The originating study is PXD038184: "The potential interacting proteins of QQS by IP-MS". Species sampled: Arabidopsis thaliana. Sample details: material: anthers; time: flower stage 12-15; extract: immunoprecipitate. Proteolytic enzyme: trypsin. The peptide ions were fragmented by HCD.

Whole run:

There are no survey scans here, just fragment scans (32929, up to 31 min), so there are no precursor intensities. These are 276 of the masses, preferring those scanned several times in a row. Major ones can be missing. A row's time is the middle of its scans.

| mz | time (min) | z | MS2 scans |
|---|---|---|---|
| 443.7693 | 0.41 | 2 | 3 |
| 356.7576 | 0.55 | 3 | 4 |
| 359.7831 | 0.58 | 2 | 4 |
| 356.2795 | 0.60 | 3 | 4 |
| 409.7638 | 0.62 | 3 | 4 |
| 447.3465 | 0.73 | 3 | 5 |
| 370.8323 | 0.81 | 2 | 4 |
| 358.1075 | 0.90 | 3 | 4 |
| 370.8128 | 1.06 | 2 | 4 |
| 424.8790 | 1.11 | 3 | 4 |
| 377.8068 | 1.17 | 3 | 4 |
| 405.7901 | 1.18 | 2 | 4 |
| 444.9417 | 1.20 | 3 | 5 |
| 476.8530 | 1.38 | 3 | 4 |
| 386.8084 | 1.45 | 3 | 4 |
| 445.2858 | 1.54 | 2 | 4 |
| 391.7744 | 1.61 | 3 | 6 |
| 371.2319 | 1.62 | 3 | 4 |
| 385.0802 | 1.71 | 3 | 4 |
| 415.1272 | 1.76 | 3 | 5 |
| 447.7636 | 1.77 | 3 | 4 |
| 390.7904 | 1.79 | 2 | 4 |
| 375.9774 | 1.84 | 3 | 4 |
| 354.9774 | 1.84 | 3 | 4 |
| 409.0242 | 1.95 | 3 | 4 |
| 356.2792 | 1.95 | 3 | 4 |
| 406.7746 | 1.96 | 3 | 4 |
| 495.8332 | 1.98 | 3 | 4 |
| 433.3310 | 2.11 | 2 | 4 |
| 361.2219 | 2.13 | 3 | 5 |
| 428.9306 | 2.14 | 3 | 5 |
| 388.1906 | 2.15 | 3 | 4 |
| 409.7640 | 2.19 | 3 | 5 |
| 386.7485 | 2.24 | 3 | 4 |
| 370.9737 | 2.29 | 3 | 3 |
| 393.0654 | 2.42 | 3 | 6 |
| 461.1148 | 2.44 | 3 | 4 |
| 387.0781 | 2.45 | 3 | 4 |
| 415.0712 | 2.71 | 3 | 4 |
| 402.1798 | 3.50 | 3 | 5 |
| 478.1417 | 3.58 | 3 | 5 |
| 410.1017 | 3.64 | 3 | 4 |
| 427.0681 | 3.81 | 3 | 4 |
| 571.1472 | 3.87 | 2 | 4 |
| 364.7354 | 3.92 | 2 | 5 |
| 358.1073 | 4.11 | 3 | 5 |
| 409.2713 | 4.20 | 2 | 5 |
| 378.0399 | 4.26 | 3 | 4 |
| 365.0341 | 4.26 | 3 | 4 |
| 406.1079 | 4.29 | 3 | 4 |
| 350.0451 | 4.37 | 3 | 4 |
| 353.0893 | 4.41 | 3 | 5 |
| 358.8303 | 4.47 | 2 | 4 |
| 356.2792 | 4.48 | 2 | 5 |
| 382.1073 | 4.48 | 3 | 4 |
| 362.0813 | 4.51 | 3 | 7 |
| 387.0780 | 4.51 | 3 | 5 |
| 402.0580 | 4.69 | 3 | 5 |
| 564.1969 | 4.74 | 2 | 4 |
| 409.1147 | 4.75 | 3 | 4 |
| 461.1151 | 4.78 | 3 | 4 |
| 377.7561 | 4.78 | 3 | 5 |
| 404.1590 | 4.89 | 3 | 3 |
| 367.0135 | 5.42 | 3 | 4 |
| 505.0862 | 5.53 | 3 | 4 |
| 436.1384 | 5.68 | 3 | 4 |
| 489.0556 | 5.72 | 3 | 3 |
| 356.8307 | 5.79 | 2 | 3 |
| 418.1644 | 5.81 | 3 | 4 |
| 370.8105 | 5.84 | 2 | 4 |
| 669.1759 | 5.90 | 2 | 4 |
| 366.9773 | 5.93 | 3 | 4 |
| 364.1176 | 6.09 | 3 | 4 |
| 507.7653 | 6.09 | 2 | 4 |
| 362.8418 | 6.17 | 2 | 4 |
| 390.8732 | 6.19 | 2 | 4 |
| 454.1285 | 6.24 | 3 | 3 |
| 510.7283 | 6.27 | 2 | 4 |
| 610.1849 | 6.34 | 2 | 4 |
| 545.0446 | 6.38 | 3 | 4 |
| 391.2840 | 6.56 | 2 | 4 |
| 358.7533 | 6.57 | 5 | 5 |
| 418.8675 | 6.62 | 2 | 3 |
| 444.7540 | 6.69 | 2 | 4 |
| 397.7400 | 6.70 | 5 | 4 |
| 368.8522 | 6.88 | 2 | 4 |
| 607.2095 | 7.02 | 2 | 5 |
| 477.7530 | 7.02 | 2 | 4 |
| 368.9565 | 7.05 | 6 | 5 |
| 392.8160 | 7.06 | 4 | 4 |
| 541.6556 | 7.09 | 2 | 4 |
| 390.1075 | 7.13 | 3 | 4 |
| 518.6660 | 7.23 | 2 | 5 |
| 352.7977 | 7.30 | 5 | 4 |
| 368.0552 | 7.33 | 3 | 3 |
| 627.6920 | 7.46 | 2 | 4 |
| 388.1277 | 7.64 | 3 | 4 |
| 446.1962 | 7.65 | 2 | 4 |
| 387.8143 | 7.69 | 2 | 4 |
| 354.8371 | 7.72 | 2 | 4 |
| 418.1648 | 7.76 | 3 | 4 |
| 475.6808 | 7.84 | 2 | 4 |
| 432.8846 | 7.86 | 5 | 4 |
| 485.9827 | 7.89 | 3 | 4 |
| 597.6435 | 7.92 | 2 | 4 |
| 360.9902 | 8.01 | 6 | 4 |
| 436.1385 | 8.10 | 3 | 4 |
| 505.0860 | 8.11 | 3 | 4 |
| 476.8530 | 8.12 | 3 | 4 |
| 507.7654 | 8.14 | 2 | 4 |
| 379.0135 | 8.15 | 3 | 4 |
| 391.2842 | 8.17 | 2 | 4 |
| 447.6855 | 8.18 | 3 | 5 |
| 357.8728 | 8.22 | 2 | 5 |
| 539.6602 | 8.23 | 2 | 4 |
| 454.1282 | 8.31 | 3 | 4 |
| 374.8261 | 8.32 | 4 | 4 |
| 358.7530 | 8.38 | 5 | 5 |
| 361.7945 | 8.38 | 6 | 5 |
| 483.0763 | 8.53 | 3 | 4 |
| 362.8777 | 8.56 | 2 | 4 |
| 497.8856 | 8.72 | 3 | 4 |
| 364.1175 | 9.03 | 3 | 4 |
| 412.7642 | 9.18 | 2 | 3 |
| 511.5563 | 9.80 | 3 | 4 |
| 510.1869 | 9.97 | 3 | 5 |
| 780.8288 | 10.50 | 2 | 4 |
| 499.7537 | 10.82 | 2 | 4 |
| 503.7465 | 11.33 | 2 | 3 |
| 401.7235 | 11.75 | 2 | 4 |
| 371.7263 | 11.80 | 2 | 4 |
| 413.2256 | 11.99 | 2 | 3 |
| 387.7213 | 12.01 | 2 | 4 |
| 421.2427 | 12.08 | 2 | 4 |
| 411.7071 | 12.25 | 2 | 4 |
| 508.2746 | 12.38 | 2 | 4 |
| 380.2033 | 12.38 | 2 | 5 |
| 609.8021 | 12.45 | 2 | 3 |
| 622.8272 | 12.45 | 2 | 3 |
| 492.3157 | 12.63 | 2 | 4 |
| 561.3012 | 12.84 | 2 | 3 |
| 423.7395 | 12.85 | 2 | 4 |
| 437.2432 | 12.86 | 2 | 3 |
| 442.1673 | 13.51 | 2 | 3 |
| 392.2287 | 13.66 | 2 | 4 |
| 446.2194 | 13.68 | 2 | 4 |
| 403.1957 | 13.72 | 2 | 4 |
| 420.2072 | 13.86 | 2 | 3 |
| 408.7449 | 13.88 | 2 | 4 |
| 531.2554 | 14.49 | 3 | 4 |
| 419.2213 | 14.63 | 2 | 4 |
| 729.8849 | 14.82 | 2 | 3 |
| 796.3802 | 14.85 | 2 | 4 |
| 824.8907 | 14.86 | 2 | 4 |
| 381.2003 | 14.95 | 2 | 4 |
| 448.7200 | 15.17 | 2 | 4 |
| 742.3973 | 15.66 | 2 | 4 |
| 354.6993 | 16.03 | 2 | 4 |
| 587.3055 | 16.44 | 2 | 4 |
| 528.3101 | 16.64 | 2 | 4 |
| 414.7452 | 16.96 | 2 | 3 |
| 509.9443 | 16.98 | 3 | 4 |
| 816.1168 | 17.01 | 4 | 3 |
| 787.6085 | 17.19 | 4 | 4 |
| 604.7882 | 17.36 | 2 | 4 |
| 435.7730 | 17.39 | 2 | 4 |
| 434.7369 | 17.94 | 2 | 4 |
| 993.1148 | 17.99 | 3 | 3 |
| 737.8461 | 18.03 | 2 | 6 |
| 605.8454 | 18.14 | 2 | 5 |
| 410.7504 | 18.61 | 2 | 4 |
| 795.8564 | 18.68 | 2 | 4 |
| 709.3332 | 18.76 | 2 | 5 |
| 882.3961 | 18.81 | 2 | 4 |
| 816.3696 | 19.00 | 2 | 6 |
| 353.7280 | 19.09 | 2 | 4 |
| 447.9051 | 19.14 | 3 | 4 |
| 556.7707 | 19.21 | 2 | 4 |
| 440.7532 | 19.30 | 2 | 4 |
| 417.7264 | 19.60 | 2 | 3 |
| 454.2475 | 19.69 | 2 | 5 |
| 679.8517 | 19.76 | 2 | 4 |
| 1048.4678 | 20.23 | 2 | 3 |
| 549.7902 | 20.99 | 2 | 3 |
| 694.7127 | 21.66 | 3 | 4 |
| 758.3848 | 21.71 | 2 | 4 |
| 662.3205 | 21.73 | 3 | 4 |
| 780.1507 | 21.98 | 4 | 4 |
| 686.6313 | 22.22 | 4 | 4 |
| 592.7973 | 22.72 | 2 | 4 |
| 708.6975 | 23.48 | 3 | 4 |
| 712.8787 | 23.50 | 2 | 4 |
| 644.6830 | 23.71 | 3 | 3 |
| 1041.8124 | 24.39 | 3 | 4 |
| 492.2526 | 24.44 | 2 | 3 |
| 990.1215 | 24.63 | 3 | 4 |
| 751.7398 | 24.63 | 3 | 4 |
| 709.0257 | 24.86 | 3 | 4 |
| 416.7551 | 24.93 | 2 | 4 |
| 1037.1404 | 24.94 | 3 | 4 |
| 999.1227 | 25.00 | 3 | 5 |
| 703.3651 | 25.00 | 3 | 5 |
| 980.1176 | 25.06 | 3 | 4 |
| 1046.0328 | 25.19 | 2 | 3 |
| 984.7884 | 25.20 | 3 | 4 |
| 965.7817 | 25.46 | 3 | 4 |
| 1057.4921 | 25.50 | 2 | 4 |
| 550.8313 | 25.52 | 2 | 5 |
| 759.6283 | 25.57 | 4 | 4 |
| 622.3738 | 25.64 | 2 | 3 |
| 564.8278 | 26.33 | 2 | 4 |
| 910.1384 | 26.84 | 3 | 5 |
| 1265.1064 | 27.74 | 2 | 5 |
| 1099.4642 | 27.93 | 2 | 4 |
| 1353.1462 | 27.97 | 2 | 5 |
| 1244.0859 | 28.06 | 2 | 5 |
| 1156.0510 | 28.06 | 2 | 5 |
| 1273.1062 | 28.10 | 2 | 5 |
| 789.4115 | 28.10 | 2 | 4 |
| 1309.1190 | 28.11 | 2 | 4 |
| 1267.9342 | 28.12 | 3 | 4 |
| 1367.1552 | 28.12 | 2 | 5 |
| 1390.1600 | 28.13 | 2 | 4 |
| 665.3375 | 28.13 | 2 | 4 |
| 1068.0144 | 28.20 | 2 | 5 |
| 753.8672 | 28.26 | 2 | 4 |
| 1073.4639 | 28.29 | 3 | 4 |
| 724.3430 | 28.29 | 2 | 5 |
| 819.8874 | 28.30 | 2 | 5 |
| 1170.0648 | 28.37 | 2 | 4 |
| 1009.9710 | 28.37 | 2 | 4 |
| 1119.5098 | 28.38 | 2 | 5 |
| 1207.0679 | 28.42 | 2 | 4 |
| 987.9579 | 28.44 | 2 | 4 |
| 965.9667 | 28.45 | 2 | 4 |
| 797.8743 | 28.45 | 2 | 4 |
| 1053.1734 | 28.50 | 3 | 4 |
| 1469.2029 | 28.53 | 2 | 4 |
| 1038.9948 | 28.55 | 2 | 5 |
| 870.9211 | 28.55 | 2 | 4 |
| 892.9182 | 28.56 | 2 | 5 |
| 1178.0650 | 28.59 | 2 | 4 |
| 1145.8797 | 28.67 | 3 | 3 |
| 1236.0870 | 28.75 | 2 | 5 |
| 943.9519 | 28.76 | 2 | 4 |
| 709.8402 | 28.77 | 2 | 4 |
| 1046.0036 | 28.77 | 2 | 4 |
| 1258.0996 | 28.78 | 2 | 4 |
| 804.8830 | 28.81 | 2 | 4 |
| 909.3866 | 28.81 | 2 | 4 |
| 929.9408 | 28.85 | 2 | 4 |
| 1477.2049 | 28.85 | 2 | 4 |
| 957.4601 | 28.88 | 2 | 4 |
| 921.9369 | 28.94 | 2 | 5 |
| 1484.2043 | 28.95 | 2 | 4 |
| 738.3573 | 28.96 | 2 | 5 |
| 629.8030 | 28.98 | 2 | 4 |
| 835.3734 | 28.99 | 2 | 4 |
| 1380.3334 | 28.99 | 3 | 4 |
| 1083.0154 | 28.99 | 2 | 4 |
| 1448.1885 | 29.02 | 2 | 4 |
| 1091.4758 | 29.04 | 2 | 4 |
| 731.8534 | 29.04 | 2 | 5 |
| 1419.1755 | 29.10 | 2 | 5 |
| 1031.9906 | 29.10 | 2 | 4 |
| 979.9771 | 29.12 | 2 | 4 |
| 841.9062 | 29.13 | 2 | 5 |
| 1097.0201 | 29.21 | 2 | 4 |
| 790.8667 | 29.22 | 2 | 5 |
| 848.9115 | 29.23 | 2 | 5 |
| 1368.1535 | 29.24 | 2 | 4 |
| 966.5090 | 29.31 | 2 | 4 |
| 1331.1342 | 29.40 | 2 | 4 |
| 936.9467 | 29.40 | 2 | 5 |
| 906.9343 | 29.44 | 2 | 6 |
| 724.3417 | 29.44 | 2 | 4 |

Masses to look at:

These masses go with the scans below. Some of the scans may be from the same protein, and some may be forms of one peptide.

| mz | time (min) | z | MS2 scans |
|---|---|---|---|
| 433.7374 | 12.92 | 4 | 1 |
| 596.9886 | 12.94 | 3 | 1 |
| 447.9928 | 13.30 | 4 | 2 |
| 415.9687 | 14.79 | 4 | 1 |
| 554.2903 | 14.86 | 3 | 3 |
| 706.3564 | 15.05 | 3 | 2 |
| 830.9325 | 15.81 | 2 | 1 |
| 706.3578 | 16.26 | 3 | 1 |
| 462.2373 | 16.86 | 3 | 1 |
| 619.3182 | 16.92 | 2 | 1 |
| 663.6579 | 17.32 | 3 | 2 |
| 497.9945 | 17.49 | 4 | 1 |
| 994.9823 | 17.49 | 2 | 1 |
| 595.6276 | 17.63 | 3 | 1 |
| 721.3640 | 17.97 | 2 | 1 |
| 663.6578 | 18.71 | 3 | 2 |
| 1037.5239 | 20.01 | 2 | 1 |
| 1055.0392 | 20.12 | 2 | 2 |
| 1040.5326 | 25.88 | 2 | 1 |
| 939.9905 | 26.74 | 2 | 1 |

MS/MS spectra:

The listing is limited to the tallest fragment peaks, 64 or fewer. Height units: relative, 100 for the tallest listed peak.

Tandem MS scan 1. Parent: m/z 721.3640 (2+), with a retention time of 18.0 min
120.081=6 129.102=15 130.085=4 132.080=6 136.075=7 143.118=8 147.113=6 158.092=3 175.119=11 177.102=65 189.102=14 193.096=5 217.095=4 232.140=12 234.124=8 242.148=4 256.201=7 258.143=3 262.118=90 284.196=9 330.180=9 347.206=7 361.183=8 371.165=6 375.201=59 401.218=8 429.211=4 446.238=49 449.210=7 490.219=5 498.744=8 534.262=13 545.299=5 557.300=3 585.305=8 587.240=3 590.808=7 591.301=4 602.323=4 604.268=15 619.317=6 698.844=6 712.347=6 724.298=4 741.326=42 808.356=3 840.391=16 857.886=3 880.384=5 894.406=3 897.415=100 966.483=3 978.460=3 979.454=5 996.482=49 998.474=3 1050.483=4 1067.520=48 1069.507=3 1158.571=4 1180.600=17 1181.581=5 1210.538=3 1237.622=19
Interpretation: (cam)-FGLAVGVHNEEGR 0.90
From: Nitrilase 1 (NIT1, P32961) (or a close relative)
Labelled peaks: {"120.08": "imm F", "158.09": "y1-NH3+", "175.12": "y1+", "177.10": "a1+", "232.14": "y2+", "234.12": "a2+", "242.15": "GLA internal", "262.12": "b2+", "284.20": "LAV internal", "347.21": "a3+", "361.18": "y3+", "371.17": "y6++", "375.20": "b3+", "446.24": "b4+", "449.21": "y8++", "490.22": "y4+", "498.74": "y9++", "534.26": "y10++", "587.24": "y5-NH3+", "590.81": "y11++", "602.32": "b6+", "604.27": "y5+", "619.32": "y12++", "712.35": "parent-H2O++", "724.30": "y6-NH3+", "741.33": "y6+", "840.39": "y7+", "880.38": "y8-NH3+", "897.42": "y8+", "979.45": "y9-NH3+", "996.48": "y9+", "1050.48": "y10-NH3+", "1067.52": "y10+", "1180.60": "y11+", "1237.62": "y12+"}

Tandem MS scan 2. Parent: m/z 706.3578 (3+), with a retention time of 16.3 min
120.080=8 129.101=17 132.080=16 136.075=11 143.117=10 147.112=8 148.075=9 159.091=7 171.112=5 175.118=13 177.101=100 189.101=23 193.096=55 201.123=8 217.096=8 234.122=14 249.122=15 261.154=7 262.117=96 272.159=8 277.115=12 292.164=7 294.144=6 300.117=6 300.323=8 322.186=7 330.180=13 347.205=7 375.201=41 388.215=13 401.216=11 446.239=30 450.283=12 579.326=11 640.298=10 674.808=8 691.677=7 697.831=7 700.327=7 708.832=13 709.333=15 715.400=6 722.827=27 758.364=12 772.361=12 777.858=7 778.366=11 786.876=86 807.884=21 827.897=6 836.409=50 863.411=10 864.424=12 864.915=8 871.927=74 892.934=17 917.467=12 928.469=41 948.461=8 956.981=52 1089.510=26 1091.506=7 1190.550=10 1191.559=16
Against scan 1, this peptide measures about 675.34 Da heavier. Recurring here: that scan's b2+, b3+ and b4+. Shifted by that mass, divided by the ion's charge: that scan's y6++ to 708.83 (y11++ here), y8++ to 786.88 (y13++ here), y9++ to 836.41 (y14++ here), y10++ to 871.93 (y15++ here), y11++ to 928.47 (y16++ here).
Interpretation: (cam)-FGLAVGVHNEEGRDEFRK 0.90
From: Nitrilase 1 (NIT1, P32961)
Labelled peaks: {"120.08": "imm F", "129.10": "y1-H2O+", "143.12": "GL-CO internal", "147.11": "y1+", "171.11": "GL internal", "177.10": "a1+", "234.12": "a2+", "249.12": "EF-CO internal", "262.12": "b2+", "277.12": "EF internal", "347.21": "a3+", "375.20": "b3+", "446.24": "b4+", "450.28": "y3+", "579.33": "y4+", "640.30": "y10++", "708.83": "y11++", "709.33": "y11++ M+1", "758.36": "y12++", "778.37": "y13-NH3++", "786.88": "y13++", "827.90": "y14-NH3++", "836.41": "y14++", "863.41": "y15-NH3++", "871.93": "y15++", "928.47": "y16++", "948.46": "y17-NH3++", "956.98": "y17++"}

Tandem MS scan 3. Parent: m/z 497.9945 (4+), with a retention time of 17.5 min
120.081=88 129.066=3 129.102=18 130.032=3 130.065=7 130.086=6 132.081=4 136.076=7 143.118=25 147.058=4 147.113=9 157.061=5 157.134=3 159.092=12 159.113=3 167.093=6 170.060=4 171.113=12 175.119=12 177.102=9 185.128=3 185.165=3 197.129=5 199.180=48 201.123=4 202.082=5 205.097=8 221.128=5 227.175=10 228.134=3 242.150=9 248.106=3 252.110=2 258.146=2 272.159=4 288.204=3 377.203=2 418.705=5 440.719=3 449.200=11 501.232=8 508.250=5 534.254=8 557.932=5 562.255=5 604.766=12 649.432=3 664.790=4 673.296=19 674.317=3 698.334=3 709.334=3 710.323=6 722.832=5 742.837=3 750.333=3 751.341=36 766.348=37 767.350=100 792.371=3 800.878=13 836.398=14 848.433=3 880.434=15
Interpretation: FGLAVGVHNEEGRDE(cam)FR 0.60; or FGLAVGVHNEEGRD(cam)EFR 0.10
From: Nitrilase 1 (NIT1, P32961) (or a close relative), if the peptide is right
Labelled peaks under the best match: {"120.08": "imm F", "175.12": "y1+", "177.10": "a2+", "205.10": "b2+", "228.13": "AVG internal", "242.15": "GLA internal", "418.71": "y6++", "449.20": "y10+++", "501.23": "y12+++", "508.25": "y3+", "534.25": "y13+++", "557.93": "y14+++", "604.77": "y9++", "664.79": "y10-NH3++", "673.30": "y10++", "722.83": "y11++", "742.84": "y12-NH3++", "751.34": "y12++", "792.37": "y13-NH3++", "800.88": "y13++", "836.40": "y6+"}

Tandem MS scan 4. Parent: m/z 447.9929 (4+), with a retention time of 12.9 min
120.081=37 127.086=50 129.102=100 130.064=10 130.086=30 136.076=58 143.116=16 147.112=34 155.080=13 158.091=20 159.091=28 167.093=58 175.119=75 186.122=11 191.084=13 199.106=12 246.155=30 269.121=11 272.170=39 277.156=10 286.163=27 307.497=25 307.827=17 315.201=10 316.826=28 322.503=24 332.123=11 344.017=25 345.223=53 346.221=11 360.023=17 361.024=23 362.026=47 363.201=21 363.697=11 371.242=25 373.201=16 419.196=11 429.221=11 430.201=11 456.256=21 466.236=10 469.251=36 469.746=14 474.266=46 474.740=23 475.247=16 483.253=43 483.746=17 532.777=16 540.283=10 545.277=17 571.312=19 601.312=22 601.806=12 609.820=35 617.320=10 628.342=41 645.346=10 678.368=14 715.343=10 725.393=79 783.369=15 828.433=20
Interpretation: no confident match

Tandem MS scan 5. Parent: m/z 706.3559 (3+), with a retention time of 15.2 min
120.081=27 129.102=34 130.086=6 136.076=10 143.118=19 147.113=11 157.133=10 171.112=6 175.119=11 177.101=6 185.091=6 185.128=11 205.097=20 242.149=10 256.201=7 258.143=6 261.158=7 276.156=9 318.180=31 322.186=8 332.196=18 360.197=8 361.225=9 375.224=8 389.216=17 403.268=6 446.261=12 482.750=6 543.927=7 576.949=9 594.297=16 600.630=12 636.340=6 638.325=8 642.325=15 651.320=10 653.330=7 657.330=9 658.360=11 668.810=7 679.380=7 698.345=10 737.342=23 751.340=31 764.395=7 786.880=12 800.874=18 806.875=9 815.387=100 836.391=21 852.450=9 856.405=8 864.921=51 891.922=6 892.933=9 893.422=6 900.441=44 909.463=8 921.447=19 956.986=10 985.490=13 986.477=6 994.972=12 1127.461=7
Interpretation: FGLAVGVHNEEGRDE(cam)FRK 0.55; or FGLAVGVHNEEGRD(cam)EFRK 0.15
From: Nitrilase 1 (NIT1, P32961), if the peptide is right
Labelled peaks under the best match: {"120.08": "imm F", "129.10": "y1-H2O+", "130.09": "y1-NH3+", "143.12": "GL-CO internal", "147.11": "y1+", "157.13": "LA-CO internal", "171.11": "GL internal", "177.10": "a2+", "185.13": "LA internal", "205.10": "b2+", "242.15": "GLA internal", "318.18": "b3+", "361.23": "a4+", "389.22": "b4+", "482.75": "y7++", "600.63": "y15+++", "636.34": "y4+", "638.33": "y16+++", "657.33": "y17+++", "668.81": "y10++", "737.34": "y11++", "786.88": "y12++", "806.88": "y13-NH3++", "815.39": "y13++", "856.41": "y14-NH3++", "864.92": "y14++", "891.92": "y15-NH3++", "900.44": "y15++", "956.99": "y16++", "985.49": "y17++"}

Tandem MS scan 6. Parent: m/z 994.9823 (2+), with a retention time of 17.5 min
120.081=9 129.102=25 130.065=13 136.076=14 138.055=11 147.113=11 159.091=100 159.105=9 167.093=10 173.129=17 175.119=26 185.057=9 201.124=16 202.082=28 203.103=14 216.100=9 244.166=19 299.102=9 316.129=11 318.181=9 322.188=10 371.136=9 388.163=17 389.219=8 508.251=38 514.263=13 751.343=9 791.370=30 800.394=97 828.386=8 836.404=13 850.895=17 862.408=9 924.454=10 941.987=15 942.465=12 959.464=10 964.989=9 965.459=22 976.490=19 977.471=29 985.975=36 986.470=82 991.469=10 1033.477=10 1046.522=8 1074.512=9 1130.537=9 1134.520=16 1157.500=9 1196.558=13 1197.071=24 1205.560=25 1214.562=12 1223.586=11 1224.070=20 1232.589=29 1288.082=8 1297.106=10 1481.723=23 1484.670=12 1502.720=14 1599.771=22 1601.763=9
Interpretation: FGLAVGVHNEEGRDE(cam)FR 0.90
From: Nitrilase 1 (NIT1, P32961) (or a close relative)
Labelled peaks: {"120.08": "imm F", "175.12": "y1+", "318.18": "b3+", "322.19": "y2+", "389.22": "b4+", "508.25": "y3+", "751.34": "y12++", "836.40": "y6+", "965.46": "y7+", "985.98": "parent-H2O++", "986.47": "parent-NH3++", "1481.72": "b14+", "1484.67": "y12-NH3+"}

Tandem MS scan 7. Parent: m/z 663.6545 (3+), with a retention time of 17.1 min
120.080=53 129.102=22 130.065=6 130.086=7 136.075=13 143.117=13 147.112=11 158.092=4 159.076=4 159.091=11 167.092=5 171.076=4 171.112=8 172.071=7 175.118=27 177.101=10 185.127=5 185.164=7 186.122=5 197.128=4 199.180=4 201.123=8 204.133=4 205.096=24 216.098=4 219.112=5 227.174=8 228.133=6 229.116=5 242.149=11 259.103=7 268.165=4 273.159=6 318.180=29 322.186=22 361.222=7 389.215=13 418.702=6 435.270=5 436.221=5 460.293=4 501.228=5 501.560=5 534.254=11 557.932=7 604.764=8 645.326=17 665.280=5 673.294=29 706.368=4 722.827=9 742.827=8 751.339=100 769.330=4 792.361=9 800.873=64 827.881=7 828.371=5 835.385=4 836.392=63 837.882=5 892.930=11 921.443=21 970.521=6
Interpretation: FGLAVGVHNEE(cam)GRDEFR 0.25; or FGLAVGVHNE(cam)EGRDEFR 0.25; or FGLAVGVHNEEGRD(cam)EFR 0.10; or FGLAVGVH(cam)NEEGRDEFR 0.05
From: Nitrilase 1 (NIT1, P32961) (or a close relative), if the peptide is right
Labelled peaks under the best match: {"120.08": "imm F", "143.12": "GL-CO internal", "158.09": "y1-NH3+", "171.11": "GL internal", "175.12": "y1+", "177.10": "a2+", "185.13": "LA internal", "205.10": "b2+", "228.13": "AVG internal", "242.15": "GLA internal", "318.18": "b3+", "322.19": "y2+", "361.22": "a4+", "389.22": "b4+", "557.93": "y14+++", "604.76": "y9++", "673.29": "y10++", "722.83": "y11++", "742.83": "y12-NH3++", "751.34": "y12++", "792.36": "y13-NH3++", "800.87": "y13++", "827.88": "y14-NH3++", "836.39": "y14++", "892.93": "y15++", "921.44": "y16++"}

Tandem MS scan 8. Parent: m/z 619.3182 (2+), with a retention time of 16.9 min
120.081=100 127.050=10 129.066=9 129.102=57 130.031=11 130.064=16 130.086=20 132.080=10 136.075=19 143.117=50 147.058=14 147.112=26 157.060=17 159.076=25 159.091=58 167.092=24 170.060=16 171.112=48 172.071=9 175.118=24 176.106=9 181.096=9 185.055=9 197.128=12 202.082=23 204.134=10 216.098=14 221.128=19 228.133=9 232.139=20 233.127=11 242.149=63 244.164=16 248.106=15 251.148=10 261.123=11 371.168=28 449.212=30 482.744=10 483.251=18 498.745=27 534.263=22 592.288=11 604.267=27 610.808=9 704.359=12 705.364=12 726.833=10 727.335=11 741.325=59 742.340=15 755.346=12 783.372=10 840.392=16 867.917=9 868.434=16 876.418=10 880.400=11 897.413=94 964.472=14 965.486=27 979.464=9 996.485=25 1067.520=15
Compared with scan 1, this peptide measures about 204.09 Da lighter. Shared peaks include scan 1's y6++, y7+, y8+, y8++, y9+, y9++, y10+ and y10++. Shifted by that mass: scan 1's b3+ to 171.11 (b2+ here), b4+ to 242.15 (b3+ here).
Interpretation: GLAVGVHNEEGR 0.99
From: Nitrilase 1 (NIT1, P32961) (or a close relative)
Labelled peaks: {"143.12": "a2+", "171.11": "b2+", "175.12": "y1+", "228.13": "AVG internal", "232.14": "y2+", "242.15": "b3+", "371.17": "y6++", "449.21": "y8++", "498.75": "y9++", "534.26": "y10++", "604.27": "y5+", "610.81": "parent-NH3++", "741.33": "y6+", "840.39": "y7+", "897.41": "y8+", "979.46": "y9-NH3+", "996.49": "y9+", "1067.52": "y10+"}

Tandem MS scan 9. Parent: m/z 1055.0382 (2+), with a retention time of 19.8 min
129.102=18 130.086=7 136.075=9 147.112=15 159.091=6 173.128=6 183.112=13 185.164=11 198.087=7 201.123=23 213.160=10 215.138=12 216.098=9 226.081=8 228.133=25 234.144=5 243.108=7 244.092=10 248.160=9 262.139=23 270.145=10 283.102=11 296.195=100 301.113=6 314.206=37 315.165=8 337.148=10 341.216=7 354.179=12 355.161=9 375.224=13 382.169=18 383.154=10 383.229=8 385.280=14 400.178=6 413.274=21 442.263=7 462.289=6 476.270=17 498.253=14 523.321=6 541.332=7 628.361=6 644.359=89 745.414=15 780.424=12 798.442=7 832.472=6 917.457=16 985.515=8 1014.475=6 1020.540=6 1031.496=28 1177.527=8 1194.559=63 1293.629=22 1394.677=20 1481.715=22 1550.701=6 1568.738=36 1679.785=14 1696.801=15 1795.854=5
Interpretation: VTIVQSSTVYND(cam)TPATIDK 0.45; or VTIVQSSTVYND(cam)TPATLDK 0.45
From: Nitrilase 1 (NIT1, P32961) (or a close relative)
Labelled peaks under the best match: {"129.10": "y1-H2O+", "130.09": "y1-NH3+", "136.08": "imm Y", "147.11": "y1+", "173.13": "a2+", "183.11": "b2-H2O+", "185.16": "IV-CO internal", "198.09": "QS-H2O internal", "201.12": "b2+", "213.16": "IV internal", "215.14": "TI internal", "216.10": "QS internal", "228.13": "VQ internal", "262.14": "y2+", "270.15": "TPA internal", "296.20": "b3-H2O+", "314.21": "b3+", "315.17": "VQS internal", "341.22": "IVQ internal", "375.22": "y3+", "383.23": "PATI internal", "385.28": "a4+", "413.27": "b4+", "442.26": "TIVQ internal", "476.27": "y4+", "498.25": "PATID internal", "523.32": "b5-H2O+", "541.33": "b5+", "628.36": "b6+", "644.36": "y6+", "745.41": "y7+", "917.46": "y8+", "1014.48": "y9-NH3+", "1031.50": "y9+", "1177.53": "y10-NH3+", "1194.56": "y10+", "1293.63": "y11+", "1394.68": "y12+", "1481.72": "y13+", "1568.74": "y14+", "1679.79": "y15-NH3+", "1696.80": "y15+", "1795.85": "y16+"}

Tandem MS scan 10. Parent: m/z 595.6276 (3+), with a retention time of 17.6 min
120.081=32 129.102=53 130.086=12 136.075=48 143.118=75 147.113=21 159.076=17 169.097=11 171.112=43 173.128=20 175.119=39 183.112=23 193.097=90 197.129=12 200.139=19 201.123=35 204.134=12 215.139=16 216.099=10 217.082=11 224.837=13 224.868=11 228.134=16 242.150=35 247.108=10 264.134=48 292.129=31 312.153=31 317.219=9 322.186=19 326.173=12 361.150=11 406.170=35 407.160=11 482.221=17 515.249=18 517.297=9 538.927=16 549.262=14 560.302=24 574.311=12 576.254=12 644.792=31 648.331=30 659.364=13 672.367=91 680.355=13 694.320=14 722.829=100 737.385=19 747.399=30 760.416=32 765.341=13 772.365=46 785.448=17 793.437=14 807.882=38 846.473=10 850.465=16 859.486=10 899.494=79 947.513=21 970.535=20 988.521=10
Compared with scan 8, this peptide measures about 547.24 Da heavier. Recurring here: that scan's b2+, b3+ and y1+. Shifted by that mass, divided by the ion's charge: that scan's y6++ to 644.79 (y10++ here), y8++ to 722.83 (y12++ here), y9++ to 772.37 (y13++ here), y10++ to 807.88 (y14++ here).
Interpretation: GLAVGVHNEEGRDEFR 0.99
From: Nitrilase 1 (NIT1, P32961) (or a close relative)
Labelled peaks: {"120.08": "imm F", "143.12": "a2+", "171.11": "b2+", "175.12": "y1+", "228.13": "AVG internal", "242.15": "b3+", "322.19": "y2+", "515.25": "y13+++", "538.93": "y14+++", "576.25": "y9++", "644.79": "y10++", "694.32": "y11++", "722.83": "y12++", "772.37": "y13++", "807.88": "y14++"}

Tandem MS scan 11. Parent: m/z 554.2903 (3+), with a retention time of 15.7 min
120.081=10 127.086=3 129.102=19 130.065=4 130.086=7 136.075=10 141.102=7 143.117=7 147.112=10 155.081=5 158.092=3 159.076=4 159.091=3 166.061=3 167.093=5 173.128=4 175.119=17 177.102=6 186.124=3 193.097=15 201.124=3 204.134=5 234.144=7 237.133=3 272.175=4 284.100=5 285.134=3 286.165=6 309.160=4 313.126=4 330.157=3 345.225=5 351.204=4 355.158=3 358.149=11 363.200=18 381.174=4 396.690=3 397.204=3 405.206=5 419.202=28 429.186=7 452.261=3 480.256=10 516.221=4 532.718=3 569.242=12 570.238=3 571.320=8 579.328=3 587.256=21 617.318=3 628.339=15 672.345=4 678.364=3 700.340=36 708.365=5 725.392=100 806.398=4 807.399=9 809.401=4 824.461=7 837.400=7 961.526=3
Interpretation: (cam)-YHASAIHVPGPEVAR 0.70
From: Nitrilase 1 (NIT1, P32961), if the peptide is right
Labelled peaks: {"127.09": "PG-CO internal", "136.08": "imm Y", "155.08": "PG internal", "158.09": "y1-NH3+", "159.08": "AS internal", "175.12": "y1+", "193.10": "a1+", "237.13": "HV internal", "286.17": "y5++", "330.16": "a2+", "345.23": "y3+", "351.20": "VPGP internal", "358.15": "b2+", "363.20": "y7++", "381.17": "PGPE internal", "419.20": "b7++", "429.19": "b3+", "516.22": "b4+", "569.24": "b5-H2O+", "571.32": "y5+", "587.26": "b5+", "628.34": "y6+", "672.35": "a6+", "700.34": "b6+", "725.39": "y7+", "809.40": "a7+", "824.46": "y8+", "837.40": "b7+", "961.53": "y9+"}

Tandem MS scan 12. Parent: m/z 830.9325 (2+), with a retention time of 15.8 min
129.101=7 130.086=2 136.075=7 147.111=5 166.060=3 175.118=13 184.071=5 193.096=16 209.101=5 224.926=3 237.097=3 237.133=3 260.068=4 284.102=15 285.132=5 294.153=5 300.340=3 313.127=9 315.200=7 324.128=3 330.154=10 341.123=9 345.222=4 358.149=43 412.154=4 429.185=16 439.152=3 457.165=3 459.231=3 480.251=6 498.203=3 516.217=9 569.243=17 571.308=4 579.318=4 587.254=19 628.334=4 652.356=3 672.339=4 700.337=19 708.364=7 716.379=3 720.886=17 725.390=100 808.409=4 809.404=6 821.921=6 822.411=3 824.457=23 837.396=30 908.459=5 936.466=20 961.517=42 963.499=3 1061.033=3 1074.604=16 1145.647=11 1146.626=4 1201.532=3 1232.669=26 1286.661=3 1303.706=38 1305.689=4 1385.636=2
Interpretation: (cam)-YHASAIHVPGPEVAR 0.85
From: Nitrilase 1 (NIT1, P32961)
Labelled peaks: {"136.08": "imm Y", "175.12": "y1+", "193.10": "a1+", "209.10": "HA internal", "237.13": "HV internal", "330.15": "a2+", "345.22": "y3+", "358.15": "b2+", "429.19": "b3+", "498.20": "b4-H2O+", "516.22": "b4+", "569.24": "b5-H2O+", "587.25": "b5+", "628.33": "y6+", "652.36": "y13++", "672.34": "a6+", "700.34": "b6+", "720.89": "y14++", "725.39": "y7+", "809.40": "a7+", "821.92": "parent-H2O++", "822.41": "parent-NH3++", "824.46": "y8+", "837.40": "b7+", "936.47": "b8+", "961.52": "y9+", "1074.60": "y10+", "1145.65": "y11+", "1232.67": "y12+", "1303.71": "y13+"}

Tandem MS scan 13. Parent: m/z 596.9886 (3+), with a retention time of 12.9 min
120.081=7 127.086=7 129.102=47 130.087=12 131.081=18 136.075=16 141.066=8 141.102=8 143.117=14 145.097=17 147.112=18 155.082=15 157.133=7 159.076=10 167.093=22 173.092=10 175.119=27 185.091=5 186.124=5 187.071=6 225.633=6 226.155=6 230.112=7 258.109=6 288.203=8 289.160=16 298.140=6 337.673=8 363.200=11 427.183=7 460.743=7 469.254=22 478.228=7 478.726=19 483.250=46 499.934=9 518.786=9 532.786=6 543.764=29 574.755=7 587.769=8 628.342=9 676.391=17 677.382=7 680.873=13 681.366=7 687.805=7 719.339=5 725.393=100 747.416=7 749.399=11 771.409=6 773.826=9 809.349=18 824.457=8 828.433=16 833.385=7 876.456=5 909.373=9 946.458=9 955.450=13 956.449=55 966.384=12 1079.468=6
Interpretation: KYHASAIH(cam)VPGPEVAR 0.20; or KYH(cam)ASAIHVPGPEVAR 0.15
From: Nitrilase 1 (NIT1, P32961), if the peptide is right
Labelled peaks under the best match: {"136.08": "imm Y", "175.12": "y1+", "230.11": "ASA internal", "363.20": "y7++", "483.25": "b8++", "499.93": "y14+++", "532.79": "b9++", "628.34": "y6+", "680.87": "y13++", "725.39": "y7+", "749.40": "y14++", "771.41": "b7+", "824.46": "y8+"}

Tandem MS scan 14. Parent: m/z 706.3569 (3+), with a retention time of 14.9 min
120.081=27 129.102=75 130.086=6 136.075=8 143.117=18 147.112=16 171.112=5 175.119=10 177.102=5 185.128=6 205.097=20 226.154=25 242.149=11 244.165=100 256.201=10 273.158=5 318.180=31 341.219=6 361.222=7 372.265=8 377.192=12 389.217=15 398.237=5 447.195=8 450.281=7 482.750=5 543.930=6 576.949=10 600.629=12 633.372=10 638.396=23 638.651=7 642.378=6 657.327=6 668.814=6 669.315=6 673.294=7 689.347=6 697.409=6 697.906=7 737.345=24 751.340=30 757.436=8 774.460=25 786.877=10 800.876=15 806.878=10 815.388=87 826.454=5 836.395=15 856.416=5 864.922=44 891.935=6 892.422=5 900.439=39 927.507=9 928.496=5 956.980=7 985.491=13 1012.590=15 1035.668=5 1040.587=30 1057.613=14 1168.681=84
Interpretation: FGLAVGVHNEEGRD(cam)EFRK 0.35; or FGLAVGVHNEEGRDE(cam)FRK 0.30
From: Nitrilase 1 (NIT1, P32961), if the peptide is right
Labelled peaks under the best match: {"120.08": "imm F", "129.10": "y1-H2O+", "130.09": "y1-NH3+", "147.11": "y1+", "177.10": "a2+", "205.10": "b2+", "242.15": "GLA internal", "318.18": "b3+", "341.22": "GLAV internal", "361.22": "a4+", "389.22": "b4+", "450.28": "y3+", "482.75": "y7++", "600.63": "y15+++", "657.33": "y17+++", "668.81": "y10++", "669.32": "y10++ M+1", "737.35": "y11++", "786.88": "y12++", "806.88": "y13-NH3++", "815.39": "y13++", "856.42": "y14-NH3++", "864.92": "y14++", "891.94": "y15-NH3++", "900.44": "y15++", "956.98": "y16++", "985.49": "y17++"}

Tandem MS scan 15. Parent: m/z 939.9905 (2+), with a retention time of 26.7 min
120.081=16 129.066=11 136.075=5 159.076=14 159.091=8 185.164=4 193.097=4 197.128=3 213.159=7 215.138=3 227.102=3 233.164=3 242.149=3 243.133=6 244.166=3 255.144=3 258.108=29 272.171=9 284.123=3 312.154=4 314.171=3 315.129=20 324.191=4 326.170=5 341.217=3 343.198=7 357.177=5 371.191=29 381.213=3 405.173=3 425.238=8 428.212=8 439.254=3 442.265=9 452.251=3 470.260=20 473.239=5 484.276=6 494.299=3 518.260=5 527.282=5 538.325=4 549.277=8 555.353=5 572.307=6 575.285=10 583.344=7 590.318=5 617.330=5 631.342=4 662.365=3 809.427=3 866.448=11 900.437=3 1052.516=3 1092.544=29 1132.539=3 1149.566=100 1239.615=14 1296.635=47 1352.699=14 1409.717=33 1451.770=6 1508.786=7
Interpretation: GAELVLFPE(cam)GFIGGYPR 0.90
From: Nitrilase 1 (NIT1, P32961)
Labelled peaks: {"120.08": "imm F", "129.07": "b2+", "136.08": "imm Y", "185.16": "LV-CO internal", "213.16": "LV internal", "215.14": "EL-CO internal", "243.13": "EL internal", "255.14": "y2-NH3+", "258.11": "b3+", "272.17": "y2+", "284.12": "PE(cam) internal", "314.17": "AEL internal", "343.20": "a4+", "371.19": "b4+", "442.27": "a5+", "452.25": "b5-H2O+", "470.26": "b5+", "549.28": "y5+", "555.35": "a6+", "575.29": "y10++", "583.34": "b6+", "662.37": "y6+", "809.43": "y7+", "866.45": "y8+", "1052.52": "y9+", "1132.54": "y10-NH3+", "1149.57": "y10+", "1296.64": "y11+", "1409.72": "y12+", "1508.79": "y13+"}

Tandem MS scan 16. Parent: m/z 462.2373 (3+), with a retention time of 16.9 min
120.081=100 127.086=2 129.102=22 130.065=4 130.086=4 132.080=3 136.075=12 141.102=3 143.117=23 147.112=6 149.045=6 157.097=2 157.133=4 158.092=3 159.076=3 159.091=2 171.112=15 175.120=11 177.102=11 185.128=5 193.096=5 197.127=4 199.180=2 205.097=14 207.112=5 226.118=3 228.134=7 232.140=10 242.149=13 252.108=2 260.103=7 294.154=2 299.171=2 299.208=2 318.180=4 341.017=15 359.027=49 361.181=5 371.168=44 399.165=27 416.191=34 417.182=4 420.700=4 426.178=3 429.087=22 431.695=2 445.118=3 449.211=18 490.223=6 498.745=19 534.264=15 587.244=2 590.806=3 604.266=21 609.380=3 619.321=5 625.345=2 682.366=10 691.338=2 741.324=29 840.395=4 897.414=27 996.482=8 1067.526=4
Compared with scan 1, the neutral mass is about 57.02 Da lighter. The peaks in common include that scan's y8+, y8++, y9+, y9++, y10+, y10++, y11++ and y12++. Moved by the same mass: that scan's b2+ to 205.10, b3+ to 318.18.
Interpretation: FGLAVGVHNEEGR 0.99
From: Nitrilase 1 (NIT1, P32961) (or a close relative)
Labelled peaks: {"120.08": "imm F", "129.10": "VG-CO internal", "143.12": "GL-CO internal", "157.10": "VG internal", "157.13": "LA-CO internal", "158.09": "y1-NH3+", "171.11": "GL internal", "175.12": "y1+", "177.10": "a2+", "185.13": "LA internal", "205.10": "b2+", "228.13": "AVG internal", "232.14": "y2+", "242.15": "GLA internal", "252.11": "HN internal", "294.15": "GVH internal", "318.18": "b3+", "361.18": "y3+", "371.17": "y6++", "420.70": "y7++", "449.21": "y8++", "490.22": "y4+", "498.75": "y9++", "534.26": "y10++", "587.24": "y5-NH3+", "590.81": "y11++", "604.27": "y5+", "619.32": "y12++", "741.32": "y6+", "840.40": "y7+", "897.41": "y8+", "996.48": "y9+", "1067.53": "y10+"}

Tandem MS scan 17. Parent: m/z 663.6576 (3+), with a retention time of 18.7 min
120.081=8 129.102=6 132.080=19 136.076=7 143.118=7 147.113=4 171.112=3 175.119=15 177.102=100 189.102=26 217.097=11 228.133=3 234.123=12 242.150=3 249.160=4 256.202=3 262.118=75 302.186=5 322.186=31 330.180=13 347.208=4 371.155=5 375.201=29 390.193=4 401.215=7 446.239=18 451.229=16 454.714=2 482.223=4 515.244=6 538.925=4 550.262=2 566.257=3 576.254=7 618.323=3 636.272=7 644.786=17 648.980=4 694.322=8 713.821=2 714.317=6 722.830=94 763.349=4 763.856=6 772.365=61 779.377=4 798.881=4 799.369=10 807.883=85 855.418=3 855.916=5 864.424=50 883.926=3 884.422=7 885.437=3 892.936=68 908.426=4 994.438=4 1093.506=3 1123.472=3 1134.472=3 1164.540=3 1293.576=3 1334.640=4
Relative to scan 2, this peptide measures about 128.10 Da lighter. The peaks in common include that scan's b2+, b3+ and b4+. Moved by the same mass, divided by the ion's charge: scan 2's y3+ to 322.19 (y2+ here), y4+ to 451.23 (y3+ here), y10++ to 576.25 (y9++ here), y11++ to 644.79 (y10++ here), y12++ to 694.32 (y11++ here).
Interpretation: (cam)-FGLAVGVHNEEGRDEFR 0.90
From: Nitrilase 1 (NIT1, P32961) (or a close relative)
Labelled peaks: {"120.08": "imm F", "143.12": "GL-CO internal", "171.11": "GL internal", "175.12": "y1+", "177.10": "a1+", "228.13": "AVG internal", "234.12": "a2+", "242.15": "GLA internal", "262.12": "b2+", "322.19": "y2+", "347.21": "a3+", "375.20": "b3+", "390.19": "y6++", "446.24": "b4+", "451.23": "y3+", "454.71": "y7++", "538.93": "y14+++", "566.26": "y4+", "576.25": "y9++", "636.27": "y10-NH3++", "644.79": "y10++", "694.32": "y11++", "713.82": "y12-H2O++", "714.32": "y12-NH3++", "722.83": "y12++", "763.86": "y13-NH3++", "772.37": "y13++", "779.38": "y6+", "798.88": "y14-H2O++", "799.37": "y14-NH3++", "807.88": "y14++", "855.42": "y15-H2O++", "855.92": "y15-NH3++", "864.42": "y15++", "883.93": "y16-H2O++", "884.42": "y16-NH3++", "892.94": "y16++", "908.43": "y7+", "1134.47": "y9-NH3+"}

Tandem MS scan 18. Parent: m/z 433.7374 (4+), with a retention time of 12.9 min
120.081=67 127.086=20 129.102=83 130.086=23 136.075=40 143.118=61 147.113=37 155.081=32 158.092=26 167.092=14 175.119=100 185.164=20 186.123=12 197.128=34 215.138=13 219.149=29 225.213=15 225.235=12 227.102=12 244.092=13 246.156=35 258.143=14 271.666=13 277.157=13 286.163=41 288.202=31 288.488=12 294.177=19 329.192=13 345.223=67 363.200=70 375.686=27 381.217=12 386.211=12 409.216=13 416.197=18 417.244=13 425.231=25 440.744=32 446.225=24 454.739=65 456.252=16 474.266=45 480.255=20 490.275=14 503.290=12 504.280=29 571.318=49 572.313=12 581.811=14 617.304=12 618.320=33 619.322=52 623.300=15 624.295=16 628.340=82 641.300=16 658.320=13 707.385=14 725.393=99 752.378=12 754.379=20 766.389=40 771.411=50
Compared with scan 12, this peptide measures about 71.07 Da heavier. Shared peaks include that scan's y1+, y3+, y6+ and y7+. Moved by the same mass: scan 12's b6+ to 771.41 (b7+ here).
Interpretation: KYHASAIHVPGPEVAR 0.99
From: Nitrilase 1 (NIT1, P32961)
Labelled peaks: {"127.09": "PG-CO internal", "136.08": "imm Y", "155.08": "PG internal", "158.09": "y1-NH3+", "175.12": "y1+", "197.13": "VP internal", "227.10": "PE internal", "246.16": "y2+", "277.16": "y5-H2O++", "286.16": "y5++", "345.22": "y3+", "363.20": "y7++", "386.21": "b7++", "409.22": "SAIH internal", "446.23": "b8-NH3++", "454.74": "b8++", "456.25": "y4-H2O+", "474.27": "y4+", "571.32": "y5+", "628.34": "y6+", "641.30": "b6-NH3+", "707.39": "y7-H2O+", "725.39": "y7+", "754.38": "b7-NH3+", "771.41": "b7+"}

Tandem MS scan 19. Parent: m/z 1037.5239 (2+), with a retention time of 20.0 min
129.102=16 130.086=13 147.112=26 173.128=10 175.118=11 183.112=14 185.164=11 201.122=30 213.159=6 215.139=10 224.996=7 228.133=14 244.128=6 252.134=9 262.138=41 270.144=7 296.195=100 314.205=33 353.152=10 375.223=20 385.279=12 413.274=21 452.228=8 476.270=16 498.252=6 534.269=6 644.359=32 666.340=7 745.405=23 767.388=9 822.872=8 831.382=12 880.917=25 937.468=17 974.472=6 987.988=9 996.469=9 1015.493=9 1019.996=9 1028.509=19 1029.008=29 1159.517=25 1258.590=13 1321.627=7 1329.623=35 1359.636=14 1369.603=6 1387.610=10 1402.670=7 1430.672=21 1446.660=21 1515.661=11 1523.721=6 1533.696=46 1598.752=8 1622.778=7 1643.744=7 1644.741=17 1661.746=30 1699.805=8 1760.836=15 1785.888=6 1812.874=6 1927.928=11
Interpretation: VTIVQSSTVYNDTPATIDK with a sodium ion in place of a proton (+21.982 Da); the site is not settled 0.45; or VTIVQSSTVYNDTPATLDK + a sodium ion in place of a proton (+21.982 Da) (site open) 0.45
From: Nitrilase 1 (NIT1, P32961) (or a close relative)
Labelled peaks under the best match: {"129.10": "y1-H2O+", "130.09": "y1-NH3+", "147.11": "y1+", "173.13": "a2+", "183.11": "b2-H2O+", "185.16": "IV-CO internal", "201.12": "b2+", "213.16": "IV internal", "215.14": "TI internal", "228.13": "VQ internal", "244.13": "y2-H2O+", "252.13": "TPA-H2O internal", "262.14": "y2+", "270.14": "TPA internal", "296.20": "b3-H2O+", "314.21": "b3+", "375.22": "y3+", "385.28": "a4+", "413.27": "b4+", "476.27": "y4+", "498.25": "PATID internal", "644.36": "y6+", "745.41": "y7+", "822.87": "y15-NH3++", "831.38": "y15++", "880.92": "y16++", "937.47": "y17++", "987.99": "y18++", "1028.51": "parent-H2O++", "1029.01": "parent-NH3++", "1159.52": "y10+", "1258.59": "y11+", "1329.62": "b12+", "1359.64": "y12+", "1402.67": "a13+", "1430.67": "b13+", "1446.66": "y13+", "1533.70": "y14+", "1598.75": "b15+", "1643.74": "y15-H2O+", "1644.74": "y15-NH3+", "1661.75": "y15+", "1699.81": "b16+", "1760.84": "y16+", "1812.87": "b17+", "1927.93": "b18+"}

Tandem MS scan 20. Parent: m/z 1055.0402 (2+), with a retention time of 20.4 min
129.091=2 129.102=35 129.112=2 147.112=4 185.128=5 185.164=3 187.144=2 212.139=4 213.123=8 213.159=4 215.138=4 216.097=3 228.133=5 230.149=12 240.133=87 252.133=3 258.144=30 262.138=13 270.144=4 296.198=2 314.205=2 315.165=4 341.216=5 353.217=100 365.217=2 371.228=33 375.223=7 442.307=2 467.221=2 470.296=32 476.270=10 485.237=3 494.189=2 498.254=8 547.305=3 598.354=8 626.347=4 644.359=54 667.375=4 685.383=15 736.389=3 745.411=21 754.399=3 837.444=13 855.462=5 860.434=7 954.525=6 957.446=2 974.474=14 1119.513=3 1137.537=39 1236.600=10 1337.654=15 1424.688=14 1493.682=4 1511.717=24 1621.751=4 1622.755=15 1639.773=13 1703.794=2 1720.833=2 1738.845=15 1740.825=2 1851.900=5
Interpretation: (cam)-VTIVQSSTVYNDTPATIDK 0.35; or (cam)-VTIVQSSTVYNDTPATLDK 0.35
From: Nitrilase 1 (NIT1, P32961) (or a close relative), if the peptide is right
Labelled peaks under the best match: {"129.10": "a1+", "147.11": "y1+", "185.16": "IV-CO internal", "187.14": "TI-CO internal", "213.16": "IV internal", "215.14": "TI internal", "216.10": "QS internal", "228.13": "VQ internal", "230.15": "a2+", "240.13": "b2-H2O+", "252.13": "TPA-H2O internal", "258.14": "b2+", "262.14": "y2+", "270.14": "TPA internal", "296.20": "TIV-H2O internal", "314.21": "TIV internal", "315.17": "VQS internal", "341.22": "IVQ internal", "353.22": "b3-H2O+", "371.23": "b3+", "375.22": "y3+", "470.30": "b4+", "476.27": "y4+", "494.19": "YNDT internal", "498.25": "PATID internal", "547.31": "y5+", "598.35": "b5+", "626.35": "y6-H2O+", "644.36": "y6+", "667.38": "b6-H2O+", "685.38": "b6+", "745.41": "y7+", "754.40": "b7-H2O+", "855.46": "b8-H2O+", "860.43": "y8+", "954.53": "b9-H2O+", "957.45": "y9-NH3+", "974.47": "y9+", "1137.54": "y10+", "1236.60": "y11+", "1337.65": "y12+", "1424.69": "y13+", "1511.72": "y14+", "1621.75": "y15-H2O+", "1622.76": "y15-NH3+", "1639.77": "y15+", "1720.83": "y16-H2O+", "1738.85": "y16+"}

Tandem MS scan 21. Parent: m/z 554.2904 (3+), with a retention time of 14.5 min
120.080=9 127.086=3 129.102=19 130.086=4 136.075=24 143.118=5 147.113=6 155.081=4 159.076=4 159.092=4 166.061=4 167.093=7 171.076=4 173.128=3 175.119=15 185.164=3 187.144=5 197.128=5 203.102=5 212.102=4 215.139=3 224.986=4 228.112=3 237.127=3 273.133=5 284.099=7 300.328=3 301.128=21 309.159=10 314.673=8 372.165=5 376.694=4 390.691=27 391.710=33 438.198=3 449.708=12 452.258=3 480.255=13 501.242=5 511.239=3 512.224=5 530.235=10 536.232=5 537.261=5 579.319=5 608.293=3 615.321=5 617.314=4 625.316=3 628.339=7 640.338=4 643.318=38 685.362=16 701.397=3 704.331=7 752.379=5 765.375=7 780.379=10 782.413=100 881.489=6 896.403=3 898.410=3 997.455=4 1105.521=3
Interpretation: YHASAIHVPGPE(cam)VAR 0.70
From: Nitrilase 1 (NIT1, P32961), if the peptide is right
Labelled peaks: {"127.09": "PG-CO internal", "136.08": "imm Y", "155.08": "PG internal", "159.08": "AS internal", "175.12": "y1+", "197.13": "VP internal", "273.13": "a2+", "301.13": "b2+", "314.67": "y5++", "372.17": "b3+", "390.69": "b7++", "391.71": "y7++", "438.20": "PGPE(cam) internal", "512.22": "b5-H2O+", "530.24": "b5+", "537.26": "PGPE(cam)V internal", "615.32": "a6+", "628.34": "y5+", "643.32": "b6+", "685.36": "y6+", "752.38": "a7+", "780.38": "b7+", "782.41": "y7+", "881.49": "y8+"}

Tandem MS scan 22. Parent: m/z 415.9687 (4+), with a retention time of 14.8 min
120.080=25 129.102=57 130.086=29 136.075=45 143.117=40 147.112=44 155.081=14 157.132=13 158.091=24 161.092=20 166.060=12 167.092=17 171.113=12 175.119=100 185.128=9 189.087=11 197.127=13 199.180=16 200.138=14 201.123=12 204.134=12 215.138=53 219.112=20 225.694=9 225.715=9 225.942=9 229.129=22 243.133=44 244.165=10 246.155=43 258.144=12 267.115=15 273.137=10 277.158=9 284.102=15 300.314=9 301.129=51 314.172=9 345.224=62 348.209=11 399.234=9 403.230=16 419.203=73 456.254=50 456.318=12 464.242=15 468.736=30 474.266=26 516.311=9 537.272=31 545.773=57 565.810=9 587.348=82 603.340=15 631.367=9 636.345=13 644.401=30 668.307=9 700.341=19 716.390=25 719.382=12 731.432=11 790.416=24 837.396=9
Interpretation: YHASAIH(cam)VPGPEVAR 0.30; or (cam)-YHASAIHVPGPEVAR 0.10
From: Nitrilase 1 (NIT1, P32961), if the peptide is right
Labelled peaks under the best match: {"136.08": "imm Y", "143.12": "VA-CO internal", "155.08": "PG internal", "157.13": "AI-CO internal", "158.09": "y1-NH3+", "171.11": "VA internal", "175.12": "y1+", "185.13": "AI internal", "197.13": "VP internal", "229.13": "y2-NH3+", "246.16": "y2+", "273.14": "a2+", "277.16": "y5-H2O++", "301.13": "b2+", "345.22": "y3+", "419.20": "b7++", "456.25": "y4-H2O+", "468.74": "b8++", "474.27": "y4+", "545.77": "b10++", "636.35": "y12-H2O++", "837.40": "b7+"}

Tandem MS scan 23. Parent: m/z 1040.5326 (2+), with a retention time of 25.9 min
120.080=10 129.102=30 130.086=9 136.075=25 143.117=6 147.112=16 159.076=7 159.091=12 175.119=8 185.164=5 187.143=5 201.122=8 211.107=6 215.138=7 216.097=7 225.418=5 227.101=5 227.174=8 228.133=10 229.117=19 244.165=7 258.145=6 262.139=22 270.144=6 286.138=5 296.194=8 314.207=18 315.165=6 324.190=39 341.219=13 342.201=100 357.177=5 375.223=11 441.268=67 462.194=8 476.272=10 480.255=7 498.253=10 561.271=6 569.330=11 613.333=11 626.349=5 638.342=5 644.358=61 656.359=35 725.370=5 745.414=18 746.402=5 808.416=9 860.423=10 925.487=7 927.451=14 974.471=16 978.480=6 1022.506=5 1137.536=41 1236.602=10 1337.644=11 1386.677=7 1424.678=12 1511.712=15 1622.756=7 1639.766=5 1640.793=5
Interpretation: (fo)-VTIVQSSTVYNDTPATIDK 0.45; or (fo)-VTIVQSSTVYNDTPATLDK 0.45
From: Nitrilase 1 (NIT1, P32961) (or a close relative)
Labelled peaks under the best match: {"129.10": "y1-H2O+", "130.09": "y1-NH3+", "136.08": "imm Y", "147.11": "y1+", "187.14": "TI-CO internal", "201.12": "a2+", "211.11": "b2-H2O+", "215.14": "TI internal", "216.10": "QS internal", "228.13": "VQ internal", "229.12": "b2+", "262.14": "y2+", "270.14": "TPA internal", "314.21": "a3+", "315.17": "VQS internal", "324.19": "b3-H2O+", "341.22": "IVQ internal", "342.20": "b3+", "375.22": "y3+", "441.27": "b4+", "476.27": "y4+", "498.25": "PATID internal", "569.33": "b5+", "626.35": "y6-H2O+", "638.34": "b6-H2O+", "644.36": "y6+", "656.36": "b6+", "725.37": "b7-H2O+", "745.41": "y7+", "860.42": "y8+", "925.49": "b9-H2O+", "974.47": "y9+", "1137.54": "y10+", "1236.60": "y11+", "1337.64": "y12+", "1424.68": "y13+", "1511.71": "y14+", "1622.76": "y15-NH3+", "1639.77": "y15+"}

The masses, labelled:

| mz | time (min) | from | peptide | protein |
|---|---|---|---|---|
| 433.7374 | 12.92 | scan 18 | KYHASAIHVPGPEVAR | NIT1 |
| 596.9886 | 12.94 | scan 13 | KYHASAIH(cam)VPGPEVAR (only a guess) | NIT1, if the peptide is right |
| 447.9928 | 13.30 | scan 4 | unknown | - |
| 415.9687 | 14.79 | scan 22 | YHASAIH(cam)VPGPEVAR (only a guess) | NIT1, if the peptide is right |
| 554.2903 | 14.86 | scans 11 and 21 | (cam)-YHASAIHVPGPEVAR (uncertain) | NIT1, if the peptide is right |
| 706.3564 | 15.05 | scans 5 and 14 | FGLAVGVHNEEGRDE(cam)FRK (uncertain) | NIT1, if the peptide is right |
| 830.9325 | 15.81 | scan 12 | (cam)-YHASAIHVPGPEVAR | NIT1 |
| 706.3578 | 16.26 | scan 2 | (cam)-FGLAVGVHNEEGRDEFRK | NIT1 |
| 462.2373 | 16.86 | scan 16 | FGLAVGVHNEEGR | NIT1 (or a close relative) |
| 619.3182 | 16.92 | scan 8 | GLAVGVHNEEGR | NIT1 (or a close relative) |
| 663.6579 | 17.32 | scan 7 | FGLAVGVHNEE(cam)GRDEFR (only a guess) | NIT1 (or a close relative), if the peptide is right |
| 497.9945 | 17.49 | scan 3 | FGLAVGVHNEEGRDE(cam)FR (uncertain) | NIT1 (or a close relative), if the peptide is right |
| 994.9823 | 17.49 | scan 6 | FGLAVGVHNEEGRDE(cam)FR | NIT1 (or a close relative) |
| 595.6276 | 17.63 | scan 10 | GLAVGVHNEEGRDEFR | NIT1 (or a close relative) |
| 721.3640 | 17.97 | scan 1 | (cam)-FGLAVGVHNEEGR | NIT1 (or a close relative) |
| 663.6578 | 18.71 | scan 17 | (cam)-FGLAVGVHNEEGRDEFR | NIT1 (or a close relative) |
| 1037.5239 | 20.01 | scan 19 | VTIVQSSTVYNDTPATIDK and a sodium ion in place of a proton (+21.982 Da), position not fixed by the fragments (I or L uncertain) | NIT1 (or a close relative) |
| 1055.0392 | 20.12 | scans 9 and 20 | VTIVQSSTVYND(cam)TPATIDK (I or L uncertain) | NIT1 (or a close relative) |
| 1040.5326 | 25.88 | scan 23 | (fo)-VTIVQSSTVYNDTPATIDK (I or L uncertain) | NIT1 (or a close relative) |
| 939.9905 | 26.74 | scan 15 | GAELVLFPE(cam)GFIGGYPR | NIT1 |

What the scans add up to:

- Scans 1, 2, 6, 8, 9, 10, 12, 15, 16, 17, 18, 19 and 23: 9 peptides of Nitrilase 1 (NIT1, P32961). These scans cover residues 27-45, 57-73 and 77-109 of its 346 residues. 5 of the peptides could also come from a close relative. Scans 3, 5, 7, 11, 13, 14, 20, 21 and 22 may belong here too.